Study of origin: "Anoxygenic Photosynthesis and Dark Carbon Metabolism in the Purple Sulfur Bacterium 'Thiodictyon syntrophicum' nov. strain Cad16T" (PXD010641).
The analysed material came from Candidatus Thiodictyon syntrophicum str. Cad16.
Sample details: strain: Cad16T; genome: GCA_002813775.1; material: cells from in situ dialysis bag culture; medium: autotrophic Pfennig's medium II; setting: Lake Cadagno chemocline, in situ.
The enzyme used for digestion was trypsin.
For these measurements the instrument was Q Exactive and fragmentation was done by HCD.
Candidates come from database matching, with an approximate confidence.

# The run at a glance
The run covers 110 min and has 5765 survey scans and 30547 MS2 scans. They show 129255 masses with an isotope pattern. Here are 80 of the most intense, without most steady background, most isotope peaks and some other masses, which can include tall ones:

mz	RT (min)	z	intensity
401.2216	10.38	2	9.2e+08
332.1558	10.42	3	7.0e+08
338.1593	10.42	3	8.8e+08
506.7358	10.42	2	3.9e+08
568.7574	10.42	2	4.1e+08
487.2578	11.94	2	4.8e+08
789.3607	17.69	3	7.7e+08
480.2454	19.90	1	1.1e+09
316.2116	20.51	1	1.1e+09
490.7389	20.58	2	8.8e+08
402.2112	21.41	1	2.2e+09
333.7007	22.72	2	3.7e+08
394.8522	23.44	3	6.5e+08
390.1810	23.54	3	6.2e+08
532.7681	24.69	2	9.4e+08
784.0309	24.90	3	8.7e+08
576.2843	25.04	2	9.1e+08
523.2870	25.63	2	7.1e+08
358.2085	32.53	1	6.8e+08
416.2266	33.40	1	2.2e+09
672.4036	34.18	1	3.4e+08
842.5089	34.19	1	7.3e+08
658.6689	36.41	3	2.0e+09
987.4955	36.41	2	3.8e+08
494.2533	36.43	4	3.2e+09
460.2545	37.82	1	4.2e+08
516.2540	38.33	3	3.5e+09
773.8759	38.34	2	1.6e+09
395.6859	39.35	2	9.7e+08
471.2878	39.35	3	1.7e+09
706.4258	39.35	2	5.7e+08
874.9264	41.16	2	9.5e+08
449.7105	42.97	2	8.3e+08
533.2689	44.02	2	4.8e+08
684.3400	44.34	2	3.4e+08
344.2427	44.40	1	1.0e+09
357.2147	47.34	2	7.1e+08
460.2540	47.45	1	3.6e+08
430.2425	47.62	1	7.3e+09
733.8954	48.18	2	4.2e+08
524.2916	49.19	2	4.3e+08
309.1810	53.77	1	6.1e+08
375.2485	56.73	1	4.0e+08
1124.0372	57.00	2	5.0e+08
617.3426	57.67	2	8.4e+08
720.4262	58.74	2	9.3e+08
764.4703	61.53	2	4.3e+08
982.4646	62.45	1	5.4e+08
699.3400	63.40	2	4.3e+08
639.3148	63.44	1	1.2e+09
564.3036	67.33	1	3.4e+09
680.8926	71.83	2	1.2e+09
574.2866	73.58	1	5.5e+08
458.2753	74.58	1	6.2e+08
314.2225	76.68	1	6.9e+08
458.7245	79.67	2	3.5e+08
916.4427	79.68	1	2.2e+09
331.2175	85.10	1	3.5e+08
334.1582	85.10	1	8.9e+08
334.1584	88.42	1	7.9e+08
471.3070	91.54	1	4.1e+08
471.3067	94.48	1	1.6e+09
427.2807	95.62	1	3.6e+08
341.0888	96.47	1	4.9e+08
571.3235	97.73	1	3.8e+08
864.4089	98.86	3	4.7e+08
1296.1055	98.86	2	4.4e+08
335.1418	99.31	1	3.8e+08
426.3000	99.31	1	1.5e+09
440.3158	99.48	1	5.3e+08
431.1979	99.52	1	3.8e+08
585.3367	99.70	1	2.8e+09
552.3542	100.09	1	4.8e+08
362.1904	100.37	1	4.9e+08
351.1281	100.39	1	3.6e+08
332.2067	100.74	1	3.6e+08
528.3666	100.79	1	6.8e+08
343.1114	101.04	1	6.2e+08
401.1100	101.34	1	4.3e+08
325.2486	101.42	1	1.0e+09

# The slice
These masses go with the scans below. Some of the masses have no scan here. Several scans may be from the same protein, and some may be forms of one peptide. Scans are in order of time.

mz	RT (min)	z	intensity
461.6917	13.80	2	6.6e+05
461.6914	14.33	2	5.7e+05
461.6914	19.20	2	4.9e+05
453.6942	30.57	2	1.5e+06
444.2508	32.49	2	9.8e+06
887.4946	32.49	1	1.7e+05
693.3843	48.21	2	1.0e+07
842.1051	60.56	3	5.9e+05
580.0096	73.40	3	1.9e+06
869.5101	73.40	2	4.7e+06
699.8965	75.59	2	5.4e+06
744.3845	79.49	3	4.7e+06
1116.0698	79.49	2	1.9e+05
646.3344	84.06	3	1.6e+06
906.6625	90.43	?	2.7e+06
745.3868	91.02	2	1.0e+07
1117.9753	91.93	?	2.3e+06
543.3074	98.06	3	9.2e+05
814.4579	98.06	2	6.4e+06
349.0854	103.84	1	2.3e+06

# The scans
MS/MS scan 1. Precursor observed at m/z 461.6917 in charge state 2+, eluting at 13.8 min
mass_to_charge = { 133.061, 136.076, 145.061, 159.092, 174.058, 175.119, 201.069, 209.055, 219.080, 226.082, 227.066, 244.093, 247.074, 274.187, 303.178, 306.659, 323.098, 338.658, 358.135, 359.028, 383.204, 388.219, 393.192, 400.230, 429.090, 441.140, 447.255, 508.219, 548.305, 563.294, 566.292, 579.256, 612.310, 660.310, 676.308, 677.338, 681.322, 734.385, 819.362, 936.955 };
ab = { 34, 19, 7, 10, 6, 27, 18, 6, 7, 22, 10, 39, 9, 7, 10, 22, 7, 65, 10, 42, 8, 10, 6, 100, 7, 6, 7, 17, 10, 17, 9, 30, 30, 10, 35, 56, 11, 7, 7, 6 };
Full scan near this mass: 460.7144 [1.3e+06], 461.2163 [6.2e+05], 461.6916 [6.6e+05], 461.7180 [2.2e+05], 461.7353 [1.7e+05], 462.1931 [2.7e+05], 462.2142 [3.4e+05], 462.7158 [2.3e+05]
Match: MDPADM(ox)AR, probability 0.99
Peak assignments: y1+ at 175.119, y3+ at 393.192, y4+ at 508.219, y5+ at 579.256, y6+ at 676.308, y6++ at 338.658, b2+ at 247.074, y6-CH4SO+ at 612.310, y6-CH4SO++ at 306.659, a2+ at 219.080

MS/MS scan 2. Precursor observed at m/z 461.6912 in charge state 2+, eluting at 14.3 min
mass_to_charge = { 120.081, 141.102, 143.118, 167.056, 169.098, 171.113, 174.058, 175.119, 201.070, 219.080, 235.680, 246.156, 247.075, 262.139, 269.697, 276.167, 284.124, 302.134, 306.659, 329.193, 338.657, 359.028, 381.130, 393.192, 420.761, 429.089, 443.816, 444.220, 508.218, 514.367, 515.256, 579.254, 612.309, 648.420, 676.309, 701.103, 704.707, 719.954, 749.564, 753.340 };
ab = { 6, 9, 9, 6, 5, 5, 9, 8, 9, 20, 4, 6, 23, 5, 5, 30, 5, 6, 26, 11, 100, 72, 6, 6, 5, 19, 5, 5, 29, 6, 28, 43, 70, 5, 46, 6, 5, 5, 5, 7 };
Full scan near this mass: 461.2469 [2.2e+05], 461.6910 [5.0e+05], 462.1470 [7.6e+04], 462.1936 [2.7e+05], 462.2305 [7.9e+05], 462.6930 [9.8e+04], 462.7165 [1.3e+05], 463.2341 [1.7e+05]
The same precursor as scan 1. Recurring here: scan 1's b2+, y1+, y3+, y4+, y5+, y6+ and y6++.
Match: MDPADM(ox)AR, probability 0.99
Peak assignments: y1+ at 175.119, y2+ at 246.156, y3+ at 393.192, y4+ at 508.218, y5+ at 579.254, y6+ at 676.309, y6++ at 338.657, b2+ at 247.075, y3-CH4SO+ at 329.193, y4-CH4SO+ at 444.220, y5-CH4SO+ at 515.256, y6-CH4SO+ at 612.309, y6-CH4SO++ at 306.659, a2+ at 219.080, internal-PA-CO at 141.102, internal-PA at 169.098, internal-DPA at 284.124

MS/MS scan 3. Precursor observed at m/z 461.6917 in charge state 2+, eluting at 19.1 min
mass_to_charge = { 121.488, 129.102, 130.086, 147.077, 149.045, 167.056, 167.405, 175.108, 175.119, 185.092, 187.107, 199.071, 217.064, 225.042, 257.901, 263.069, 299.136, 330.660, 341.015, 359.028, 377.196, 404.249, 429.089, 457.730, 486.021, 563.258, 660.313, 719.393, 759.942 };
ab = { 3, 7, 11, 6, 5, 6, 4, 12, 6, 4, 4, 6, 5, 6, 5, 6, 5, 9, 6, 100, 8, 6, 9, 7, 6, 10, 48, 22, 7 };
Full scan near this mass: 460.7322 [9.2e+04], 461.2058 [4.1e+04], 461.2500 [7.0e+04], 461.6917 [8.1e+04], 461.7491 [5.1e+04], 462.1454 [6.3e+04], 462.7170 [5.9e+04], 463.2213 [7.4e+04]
Match: M(ox)DPADMAR, probability 0.99
Peak assignments: y1+ at 175.119, y3+ at 377.196, y5+ at 563.258, y6+ at 660.313, y6++ at 330.660, b2+ at 263.069, b2-CH4SO+ at 199.071

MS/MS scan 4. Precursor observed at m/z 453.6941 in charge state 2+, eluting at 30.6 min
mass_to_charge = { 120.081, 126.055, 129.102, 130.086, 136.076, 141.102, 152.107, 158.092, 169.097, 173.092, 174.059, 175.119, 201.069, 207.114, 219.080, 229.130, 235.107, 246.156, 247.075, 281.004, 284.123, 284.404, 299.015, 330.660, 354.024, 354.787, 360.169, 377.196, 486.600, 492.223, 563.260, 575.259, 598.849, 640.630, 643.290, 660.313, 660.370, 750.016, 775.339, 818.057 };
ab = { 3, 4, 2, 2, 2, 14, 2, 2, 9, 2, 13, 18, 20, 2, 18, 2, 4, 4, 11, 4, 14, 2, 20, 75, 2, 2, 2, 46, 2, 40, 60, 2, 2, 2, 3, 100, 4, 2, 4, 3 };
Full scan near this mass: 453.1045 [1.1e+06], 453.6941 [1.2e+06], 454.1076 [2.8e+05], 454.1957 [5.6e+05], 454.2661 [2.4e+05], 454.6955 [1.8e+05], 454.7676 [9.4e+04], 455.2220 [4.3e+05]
Relative to scan 2, this peptide measures about 15.99 Da lighter. Recurring here: that scan's b2+, y1+ and y2+. Moved by the same mass, divided by the ion's charge: scan 2's y3+ to 377.196, y4+ to 492.223, y5+ to 563.260, y6+ to 660.313, y6++ to 330.660.
Match: MDPADMAR, probability 0.99
Peak assignments: y1+ at 175.119, y2+ at 246.156, y3+ at 377.196, y4+ at 492.223, y5+ at 563.260, y6+ at 660.313, y6++ at 330.660, y7+ at 775.339, b2+ at 247.075, y1-NH3+ at 158.092, y2-NH3+ at 229.130, y3-NH3+ at 360.169, y6-NH3+ at 643.290, a2+ at 219.080, internal-PA-CO at 141.102, internal-PA at 169.097, internal-DPA at 284.123

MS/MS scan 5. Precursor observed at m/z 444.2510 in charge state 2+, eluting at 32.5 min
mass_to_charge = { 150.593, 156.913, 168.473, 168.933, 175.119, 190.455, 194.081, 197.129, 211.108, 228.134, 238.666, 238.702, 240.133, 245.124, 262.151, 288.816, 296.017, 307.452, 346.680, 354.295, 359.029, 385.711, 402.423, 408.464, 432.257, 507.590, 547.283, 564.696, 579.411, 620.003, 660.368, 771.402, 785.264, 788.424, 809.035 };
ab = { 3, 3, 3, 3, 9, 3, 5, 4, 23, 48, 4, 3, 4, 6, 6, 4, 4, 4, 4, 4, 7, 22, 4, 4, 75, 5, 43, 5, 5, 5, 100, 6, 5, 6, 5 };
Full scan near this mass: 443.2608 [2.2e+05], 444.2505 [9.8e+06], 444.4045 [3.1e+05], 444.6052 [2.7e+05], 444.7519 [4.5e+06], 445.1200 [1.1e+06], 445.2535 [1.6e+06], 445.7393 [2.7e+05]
Match: VQLDGISR, probability 0.99
Peak assignments: y1+ at 175.119, y2+ at 262.151, y4+ at 432.257, y5+ at 547.283, y6+ at 660.368, y7+ at 788.424, b2+ at 228.134, y2-NH3+ at 245.124, y7-NH3+ at 771.402, y7-H2O++ at 385.711, b2-NH3+ at 211.108

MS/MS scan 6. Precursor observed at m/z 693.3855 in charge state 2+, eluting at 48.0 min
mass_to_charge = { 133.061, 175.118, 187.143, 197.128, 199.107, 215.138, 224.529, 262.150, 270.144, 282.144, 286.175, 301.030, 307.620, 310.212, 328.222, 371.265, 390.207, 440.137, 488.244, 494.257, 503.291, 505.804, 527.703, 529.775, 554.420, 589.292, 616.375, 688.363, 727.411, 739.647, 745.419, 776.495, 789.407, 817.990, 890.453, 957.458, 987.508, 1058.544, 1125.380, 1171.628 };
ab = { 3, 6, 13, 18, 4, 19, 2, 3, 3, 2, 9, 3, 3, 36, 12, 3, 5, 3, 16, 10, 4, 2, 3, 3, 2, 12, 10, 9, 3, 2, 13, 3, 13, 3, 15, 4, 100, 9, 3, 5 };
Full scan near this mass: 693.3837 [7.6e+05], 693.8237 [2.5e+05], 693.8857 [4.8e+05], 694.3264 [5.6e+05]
Match: ITLAPTTVTPSER, probability 0.99
Peak assignments: y1+ at 175.118, y4+ at 488.244, y5+ at 589.292, y6+ at 688.363, y7+ at 789.407, y8+ at 890.453, y9+ at 987.508, y9++ at 494.257, y10+ at 1058.544, y10++ at 529.775, y11+ at 1171.628, b2+ at 215.138, b3+ at 328.222, b2-H2O+ at 197.128, b3-H2O+ at 310.212, a2+ at 187.143, internal-PT at 199.107, internal-APT at 270.144, internal-TLA at 286.175

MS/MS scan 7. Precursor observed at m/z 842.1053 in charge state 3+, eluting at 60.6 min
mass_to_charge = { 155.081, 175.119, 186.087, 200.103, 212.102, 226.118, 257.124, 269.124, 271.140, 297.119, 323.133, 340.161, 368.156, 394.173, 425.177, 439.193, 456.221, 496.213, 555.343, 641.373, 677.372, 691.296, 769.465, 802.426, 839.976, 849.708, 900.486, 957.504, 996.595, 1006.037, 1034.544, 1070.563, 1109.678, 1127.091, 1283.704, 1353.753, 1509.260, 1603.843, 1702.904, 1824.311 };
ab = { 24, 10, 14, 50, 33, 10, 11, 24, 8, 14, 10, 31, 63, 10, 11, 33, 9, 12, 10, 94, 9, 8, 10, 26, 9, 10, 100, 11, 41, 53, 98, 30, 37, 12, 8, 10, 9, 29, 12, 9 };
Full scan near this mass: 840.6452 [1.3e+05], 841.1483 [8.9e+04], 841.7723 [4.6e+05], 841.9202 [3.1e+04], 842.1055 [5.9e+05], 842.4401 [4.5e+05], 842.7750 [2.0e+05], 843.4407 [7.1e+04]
Match: GAAANAGPNPVSYEDIGGLKPQLQR via the M+1 peak, probability 0.99
Peak assignments: y1+ at 175.119, y5+ at 641.373, y6+ at 769.465, y9+ at 996.595, y10+ at 1109.678, y10++ at 555.343, y12+ at 1353.753, y12++ at 677.372, y14+ at 1603.843, y14++ at 802.426, y15+ at 1702.904, y16++ at 900.486, y17++ at 957.504, y18++ at 1006.037, y19++ at 1034.544, y21++ at 1127.091, b3+ at 200.103, b4+ at 271.140, b6+ at 456.221, b5-NH3+ at 368.156, b6-NH3+ at 439.193, b7-NH3+ at 496.213, internal-GP at 155.081, internal-AN at 186.087, internal-PN at 212.102, internal-PQ at 226.118, internal-AAN at 257.124, internal-GPN at 269.124, internal-NAGP at 340.161, internal-PVSYED at 691.296

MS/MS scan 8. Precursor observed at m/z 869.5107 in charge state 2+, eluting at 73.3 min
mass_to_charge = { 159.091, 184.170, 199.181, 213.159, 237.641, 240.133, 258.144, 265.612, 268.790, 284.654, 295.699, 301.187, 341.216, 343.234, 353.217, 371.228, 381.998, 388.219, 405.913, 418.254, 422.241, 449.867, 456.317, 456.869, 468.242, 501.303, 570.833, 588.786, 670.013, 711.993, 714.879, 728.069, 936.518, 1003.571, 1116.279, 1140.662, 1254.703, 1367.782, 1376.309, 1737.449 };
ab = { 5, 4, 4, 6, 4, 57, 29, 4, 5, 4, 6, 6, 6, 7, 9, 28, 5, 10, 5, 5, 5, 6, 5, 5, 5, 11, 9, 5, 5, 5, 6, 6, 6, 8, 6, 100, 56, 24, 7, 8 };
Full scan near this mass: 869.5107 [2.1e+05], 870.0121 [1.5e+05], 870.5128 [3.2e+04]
Match: GTVIINPTTQLVISGPK, probability 0.90
Peak assignments: y3+ at 301.187, y4+ at 388.219, y5+ at 501.303, y11+ at 1140.662, y11++ at 570.833, y12+ at 1254.703, y13+ at 1367.782, b3+ at 258.144, b4+ at 371.228, b3-H2O+ at 240.133, b4-H2O+ at 353.217, a4+ at 343.234, internal-VI at 213.159, internal-IIN at 341.216

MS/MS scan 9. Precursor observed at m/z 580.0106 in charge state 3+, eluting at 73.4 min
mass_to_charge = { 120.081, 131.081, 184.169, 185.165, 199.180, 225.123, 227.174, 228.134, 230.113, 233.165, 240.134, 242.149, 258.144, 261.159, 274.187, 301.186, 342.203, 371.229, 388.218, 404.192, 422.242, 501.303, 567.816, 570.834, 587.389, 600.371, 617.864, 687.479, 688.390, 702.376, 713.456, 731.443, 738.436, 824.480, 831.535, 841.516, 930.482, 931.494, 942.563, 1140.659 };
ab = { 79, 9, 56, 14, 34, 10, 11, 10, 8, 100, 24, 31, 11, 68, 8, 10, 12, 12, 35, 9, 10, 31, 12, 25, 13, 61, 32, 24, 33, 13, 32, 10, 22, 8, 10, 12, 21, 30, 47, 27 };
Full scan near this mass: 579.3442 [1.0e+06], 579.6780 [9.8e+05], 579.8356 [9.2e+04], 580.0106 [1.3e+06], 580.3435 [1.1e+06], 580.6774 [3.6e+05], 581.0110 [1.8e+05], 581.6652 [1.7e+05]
The same neutral mass as scan 8, in a different charge state and at about the same time. Recurring here: scan 8's b3+, b4+, y3+, y4+, y5+, y11+ and y11++.
Match: GTVIINPTTQLVISGPK, probability 0.99
Peak assignments: y3+ at 301.186, y4+ at 388.218, y5+ at 501.303, y6+ at 600.371, y7+ at 713.456, y8+ at 841.516, y9+ at 942.563, y11+ at 1140.659, y11++ at 570.834, b3+ at 258.144, b4+ at 371.229, y5-H2O++ at 242.149, y8-NH3+ at 824.480, b3-H2O+ at 240.134, a2+ at 131.081

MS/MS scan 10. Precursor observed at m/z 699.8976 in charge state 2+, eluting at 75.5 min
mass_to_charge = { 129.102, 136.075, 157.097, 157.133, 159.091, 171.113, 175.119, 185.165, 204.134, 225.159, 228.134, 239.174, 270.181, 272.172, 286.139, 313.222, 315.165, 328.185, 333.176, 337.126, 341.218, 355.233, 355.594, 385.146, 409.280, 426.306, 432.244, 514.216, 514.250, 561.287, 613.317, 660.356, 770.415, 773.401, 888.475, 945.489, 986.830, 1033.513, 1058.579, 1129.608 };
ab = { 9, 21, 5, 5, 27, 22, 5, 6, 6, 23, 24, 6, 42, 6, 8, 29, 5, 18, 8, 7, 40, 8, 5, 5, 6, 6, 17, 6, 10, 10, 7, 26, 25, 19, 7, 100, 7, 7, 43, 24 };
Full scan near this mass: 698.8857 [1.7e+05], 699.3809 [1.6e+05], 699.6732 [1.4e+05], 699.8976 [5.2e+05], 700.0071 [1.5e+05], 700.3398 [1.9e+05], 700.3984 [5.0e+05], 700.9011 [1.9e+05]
Match: LGVAIGDIVEVEGK, probability 0.99
Peak assignments: y2+ at 204.134, y3+ at 333.176, y4+ at 432.244, y5+ at 561.287, y6+ at 660.356, y8+ at 888.475, y9+ at 945.489, y10+ at 1058.579, y11+ at 1129.608, b2+ at 171.113, b3+ at 270.181, b4+ at 341.218, y1-H2O+ at 129.102, y3-H2O+ at 315.165, a4+ at 313.222, internal-GV at 157.097, internal-GVA at 228.134, internal-IGD at 286.139, internal-DIV at 328.185

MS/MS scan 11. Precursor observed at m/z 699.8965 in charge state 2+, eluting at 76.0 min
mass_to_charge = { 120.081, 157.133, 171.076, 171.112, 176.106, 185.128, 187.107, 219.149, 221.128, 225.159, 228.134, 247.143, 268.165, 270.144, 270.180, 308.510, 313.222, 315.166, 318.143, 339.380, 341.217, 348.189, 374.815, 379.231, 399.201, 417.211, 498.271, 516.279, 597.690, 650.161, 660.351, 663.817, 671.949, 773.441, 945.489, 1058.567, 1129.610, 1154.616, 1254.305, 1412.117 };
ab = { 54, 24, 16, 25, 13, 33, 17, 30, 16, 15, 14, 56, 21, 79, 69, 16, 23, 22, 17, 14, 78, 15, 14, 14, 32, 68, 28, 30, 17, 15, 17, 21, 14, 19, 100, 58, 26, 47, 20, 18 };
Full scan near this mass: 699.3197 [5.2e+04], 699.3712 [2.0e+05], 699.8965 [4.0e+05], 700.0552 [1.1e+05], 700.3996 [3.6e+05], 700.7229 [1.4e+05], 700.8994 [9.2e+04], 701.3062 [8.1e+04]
Same precursor as scan 10. The peaks in common include scan 10's b2+, b3+, b4+, y6+, y9+, y10+ and y11+.
Match: LGVAIGDIVEVEGK, probability 0.90
Peak assignments: y6+ at 660.351, y7+ at 773.441, y9+ at 945.489, y10+ at 1058.567, y11+ at 1129.610, b2+ at 171.112, b3+ at 270.180, b4+ at 341.217, y2-NH3+ at 187.107, y3-H2O+ at 315.166, a4+ at 313.222, internal-GVA at 228.134

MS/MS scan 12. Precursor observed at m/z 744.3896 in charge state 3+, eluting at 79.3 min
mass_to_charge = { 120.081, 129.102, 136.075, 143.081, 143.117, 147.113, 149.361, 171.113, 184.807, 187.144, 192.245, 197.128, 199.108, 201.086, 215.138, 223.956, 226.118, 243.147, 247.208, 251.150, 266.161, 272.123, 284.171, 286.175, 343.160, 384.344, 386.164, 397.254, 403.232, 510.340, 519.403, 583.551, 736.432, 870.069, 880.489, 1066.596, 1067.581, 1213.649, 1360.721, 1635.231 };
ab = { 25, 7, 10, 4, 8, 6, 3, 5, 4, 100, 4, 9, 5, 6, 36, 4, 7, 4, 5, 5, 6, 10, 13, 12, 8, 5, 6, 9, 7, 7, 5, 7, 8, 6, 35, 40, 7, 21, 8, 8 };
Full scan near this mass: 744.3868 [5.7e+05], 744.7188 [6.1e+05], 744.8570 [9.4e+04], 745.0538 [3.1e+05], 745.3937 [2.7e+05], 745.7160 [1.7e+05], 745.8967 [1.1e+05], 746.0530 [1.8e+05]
Match: TIAAEAEANFFSVSGPEIIHK, probability 0.90
Peak assignments: y1+ at 147.113, y2+ at 284.171, y3+ at 397.254, y4+ at 510.340, y6+ at 736.432, y8+ at 880.489, y10+ at 1066.596, y11+ at 1213.649, y12+ at 1360.721, b2+ at 215.138, b3+ at 286.175, y1-H2O+ at 129.102, y2-H2O+ at 266.161, b2-H2O+ at 197.128, a2+ at 187.144, internal-AA at 143.081, internal-AE at 201.086, internal-IH at 251.150, internal-AAE at 272.123, internal-AAEA at 343.160, internal-AEAN at 386.164, immonium F at 120.081

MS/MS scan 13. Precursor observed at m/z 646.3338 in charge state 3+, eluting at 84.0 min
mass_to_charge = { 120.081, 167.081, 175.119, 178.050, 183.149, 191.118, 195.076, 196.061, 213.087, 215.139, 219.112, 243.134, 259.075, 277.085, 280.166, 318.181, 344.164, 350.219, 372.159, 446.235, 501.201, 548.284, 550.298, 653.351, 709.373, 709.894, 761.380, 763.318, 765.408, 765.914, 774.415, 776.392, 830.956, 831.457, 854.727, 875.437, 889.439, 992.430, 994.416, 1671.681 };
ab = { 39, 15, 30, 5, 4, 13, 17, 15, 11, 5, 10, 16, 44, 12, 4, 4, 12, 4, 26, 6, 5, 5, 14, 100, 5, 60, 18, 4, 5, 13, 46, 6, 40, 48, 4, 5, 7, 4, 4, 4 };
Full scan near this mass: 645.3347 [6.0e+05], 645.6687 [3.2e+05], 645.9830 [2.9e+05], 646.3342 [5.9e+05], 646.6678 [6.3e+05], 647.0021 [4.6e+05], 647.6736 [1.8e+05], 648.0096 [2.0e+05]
Match: EM(ox)IELPLRYPELFDR, probability 0.99
Peak assignments: y1+ at 175.119, y3++ at 219.112, y4+ at 550.298, y6+ at 776.392, y8++ at 548.284, y10++ at 653.351, y11++ at 709.894, y12++ at 774.415, y13++ at 830.956, b2+ at 277.085, y12-H2O++ at 765.408, b2-CH4SO+ at 213.087, b2-H2O+ at 259.075, b3-H2O+ at 372.159, b4-H2O+ at 501.201, internal-IE-CO at 215.139, internal-IE at 243.134, immonium F at 120.081, y13++ isotope at 831.457

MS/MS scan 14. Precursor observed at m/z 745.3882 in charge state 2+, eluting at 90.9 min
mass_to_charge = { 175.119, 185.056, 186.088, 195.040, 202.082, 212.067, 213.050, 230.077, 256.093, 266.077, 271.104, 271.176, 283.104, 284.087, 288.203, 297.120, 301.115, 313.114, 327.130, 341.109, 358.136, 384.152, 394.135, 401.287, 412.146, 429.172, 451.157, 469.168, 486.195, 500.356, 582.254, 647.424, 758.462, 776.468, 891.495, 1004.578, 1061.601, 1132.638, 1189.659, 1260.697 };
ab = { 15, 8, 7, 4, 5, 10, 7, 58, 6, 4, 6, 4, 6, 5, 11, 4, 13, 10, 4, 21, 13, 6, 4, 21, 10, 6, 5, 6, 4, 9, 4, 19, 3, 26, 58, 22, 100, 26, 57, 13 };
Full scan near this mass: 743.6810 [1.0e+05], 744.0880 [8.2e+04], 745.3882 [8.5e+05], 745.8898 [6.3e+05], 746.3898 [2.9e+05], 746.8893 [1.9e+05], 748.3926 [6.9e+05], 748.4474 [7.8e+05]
Match: DNAGAGLDEFVLLR, probability 0.99
Peak assignments: y1+ at 175.119, y2+ at 288.203, y3+ at 401.287, y4+ at 500.356, y5+ at 647.424, y6+ at 776.468, y7+ at 891.495, y8+ at 1004.578, y9+ at 1061.601, y10+ at 1132.638, y11+ at 1189.659, y12+ at 1260.697, b2+ at 230.077, b3+ at 301.115, b4+ at 358.136, b5+ at 429.172, b6+ at 486.195, y2-NH3+ at 271.176, y6-H2O+ at 758.462, b2-H2O+ at 212.067, b2-NH3+ at 213.050, b3-H2O+ at 283.104, b3-NH3+ at 284.087, b4-NH3+ at 341.109, b5-NH3+ at 412.146, b6-NH3+ at 469.168, b7-NH3+ at 582.254, a2+ at 202.082, internal-NA at 186.088

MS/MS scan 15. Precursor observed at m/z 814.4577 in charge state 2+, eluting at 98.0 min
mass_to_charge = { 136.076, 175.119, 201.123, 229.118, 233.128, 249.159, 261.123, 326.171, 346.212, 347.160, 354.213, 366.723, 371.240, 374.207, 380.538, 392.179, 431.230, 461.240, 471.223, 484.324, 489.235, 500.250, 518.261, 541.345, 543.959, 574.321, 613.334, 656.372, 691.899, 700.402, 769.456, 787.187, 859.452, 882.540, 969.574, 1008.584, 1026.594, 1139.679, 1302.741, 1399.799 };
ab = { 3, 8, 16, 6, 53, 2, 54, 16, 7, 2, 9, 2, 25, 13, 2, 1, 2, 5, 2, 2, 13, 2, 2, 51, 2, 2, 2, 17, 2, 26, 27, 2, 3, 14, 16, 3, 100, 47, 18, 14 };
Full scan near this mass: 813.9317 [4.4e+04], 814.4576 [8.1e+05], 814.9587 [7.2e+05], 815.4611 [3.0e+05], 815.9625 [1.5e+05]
Match: DLPYIGSLLDGLPVR, probability 0.99
Peak assignments: y1+ at 175.119, y3+ at 371.240, y4+ at 484.324, y5+ at 541.345, y6+ at 656.372, y7+ at 769.456, y8+ at 882.540, y9+ at 969.574, y10+ at 1026.594, y11+ at 1139.679, y12+ at 1302.741, y13+ at 1399.799, y13++ at 700.402, b2+ at 229.118, b3+ at 326.171, b4+ at 489.235, b8+ at 859.452, y3-NH3+ at 354.213, y10-H2O+ at 1008.584, b4-H2O+ at 471.223, a2+ at 201.123, a4+ at 461.240, internal-PY-CO at 233.128, internal-PY at 261.123, internal-LPY at 374.207, internal-PYIG at 431.230, internal-PYIGS at 518.261, immonium Y at 136.076

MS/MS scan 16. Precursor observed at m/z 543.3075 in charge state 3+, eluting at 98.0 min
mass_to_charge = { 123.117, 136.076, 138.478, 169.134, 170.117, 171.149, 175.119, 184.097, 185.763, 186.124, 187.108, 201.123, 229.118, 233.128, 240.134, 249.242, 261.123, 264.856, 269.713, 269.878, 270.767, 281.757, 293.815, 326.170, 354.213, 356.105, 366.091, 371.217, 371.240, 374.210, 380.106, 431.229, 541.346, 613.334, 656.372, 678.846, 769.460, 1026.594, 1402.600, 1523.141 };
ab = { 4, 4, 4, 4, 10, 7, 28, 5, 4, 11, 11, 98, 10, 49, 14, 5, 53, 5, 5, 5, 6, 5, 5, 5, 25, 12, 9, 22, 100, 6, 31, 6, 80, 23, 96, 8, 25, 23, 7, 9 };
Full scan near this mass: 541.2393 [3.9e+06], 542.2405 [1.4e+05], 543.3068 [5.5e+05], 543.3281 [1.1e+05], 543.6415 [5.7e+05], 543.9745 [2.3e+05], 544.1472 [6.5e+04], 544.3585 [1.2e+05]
Same neutral mass as scan 15, in a different charge state and at about the same time. Shared peaks include that scan's b2+, b3+, y1+, y3+, y5+, y6+, y7+ and y10+.
Match: DLPYIGSLLDGLPVR, probability 0.99
Peak assignments: y1+ at 175.119, y3+ at 371.240, y3++ at 186.124, y5+ at 541.346, y6+ at 656.372, y7+ at 769.460, y10+ at 1026.594, b2+ at 229.118, b3+ at 326.170, y3-NH3+ at 354.213, a2+ at 201.123, internal-PY-CO at 233.128, internal-PY at 261.123, internal-LPY at 374.210, internal-PYIG at 431.229, immonium Y at 136.076

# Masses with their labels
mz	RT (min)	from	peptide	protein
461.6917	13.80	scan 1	MDPADM(ox)AR	AAA family ATPase (A0A2K8U7N7)
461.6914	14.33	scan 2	MDPADM(ox)AR	AAA family ATPase (A0A2K8U7N7)
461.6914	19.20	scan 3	M(ox)DPADMAR	AAA family ATPase (A0A2K8U7N7)
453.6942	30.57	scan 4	MDPADMAR	AAA family ATPase (A0A2K8U7N7)
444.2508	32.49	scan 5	VQLDGISR	AAA family ATPase (A0A2K8U7N7)
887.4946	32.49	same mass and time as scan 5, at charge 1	VQLDGISR	AAA family ATPase (A0A2K8U7N7)
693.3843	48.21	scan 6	ITLAPTTVTPSER	AAA family ATPase (A0A2K8U7N7)
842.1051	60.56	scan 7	GAAANAGPNPVSYEDIGGLKPQLQR via the M+1 peak	AAA family ATPase (A0A2K8U7N7)
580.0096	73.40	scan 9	GTVIINPTTQLVISGPK	AAA family ATPase (A0A2K8U7N7)
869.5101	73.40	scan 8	GTVIINPTTQLVISGPK	AAA family ATPase (A0A2K8U7N7)
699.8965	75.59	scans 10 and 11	LGVAIGDIVEVEGK	AAA family ATPase (A0A2K8U7N7)
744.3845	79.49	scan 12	TIAAEAEANFFSVSGPEIIHK	AAA family ATPase (A0A2K8U7N7)
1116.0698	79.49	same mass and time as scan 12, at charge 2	TIAAEAEANFFSVSGPEIIHK	AAA family ATPase (A0A2K8U7N7)
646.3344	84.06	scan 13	EM(ox)IELPLRYPELFDR	AAA family ATPase (A0A2K8U7N7)
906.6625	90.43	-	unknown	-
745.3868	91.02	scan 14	DNAGAGLDEFVLLR	AAA family ATPase (A0A2K8U7N7)
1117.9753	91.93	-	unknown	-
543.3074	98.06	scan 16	DLPYIGSLLDGLPVR	AAA family ATPase (A0A2K8U7N7)
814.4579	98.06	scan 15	DLPYIGSLLDGLPVR	AAA family ATPase (A0A2K8U7N7)
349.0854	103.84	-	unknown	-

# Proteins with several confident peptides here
- Scans 1, 2, 3, 4, 5, 6, 7, 8, 9, 10, 11, 12, 13, 14, 15 and 16: 10 peptides of AAA family ATPase (THSYN_11765, A0A2K8U7N7, Candidatus Thiodictyon). These scans cover residues 26-47, 67-88, 98-125, 151-167, 171-195, 198-212 and 237-257 of its 713 residues.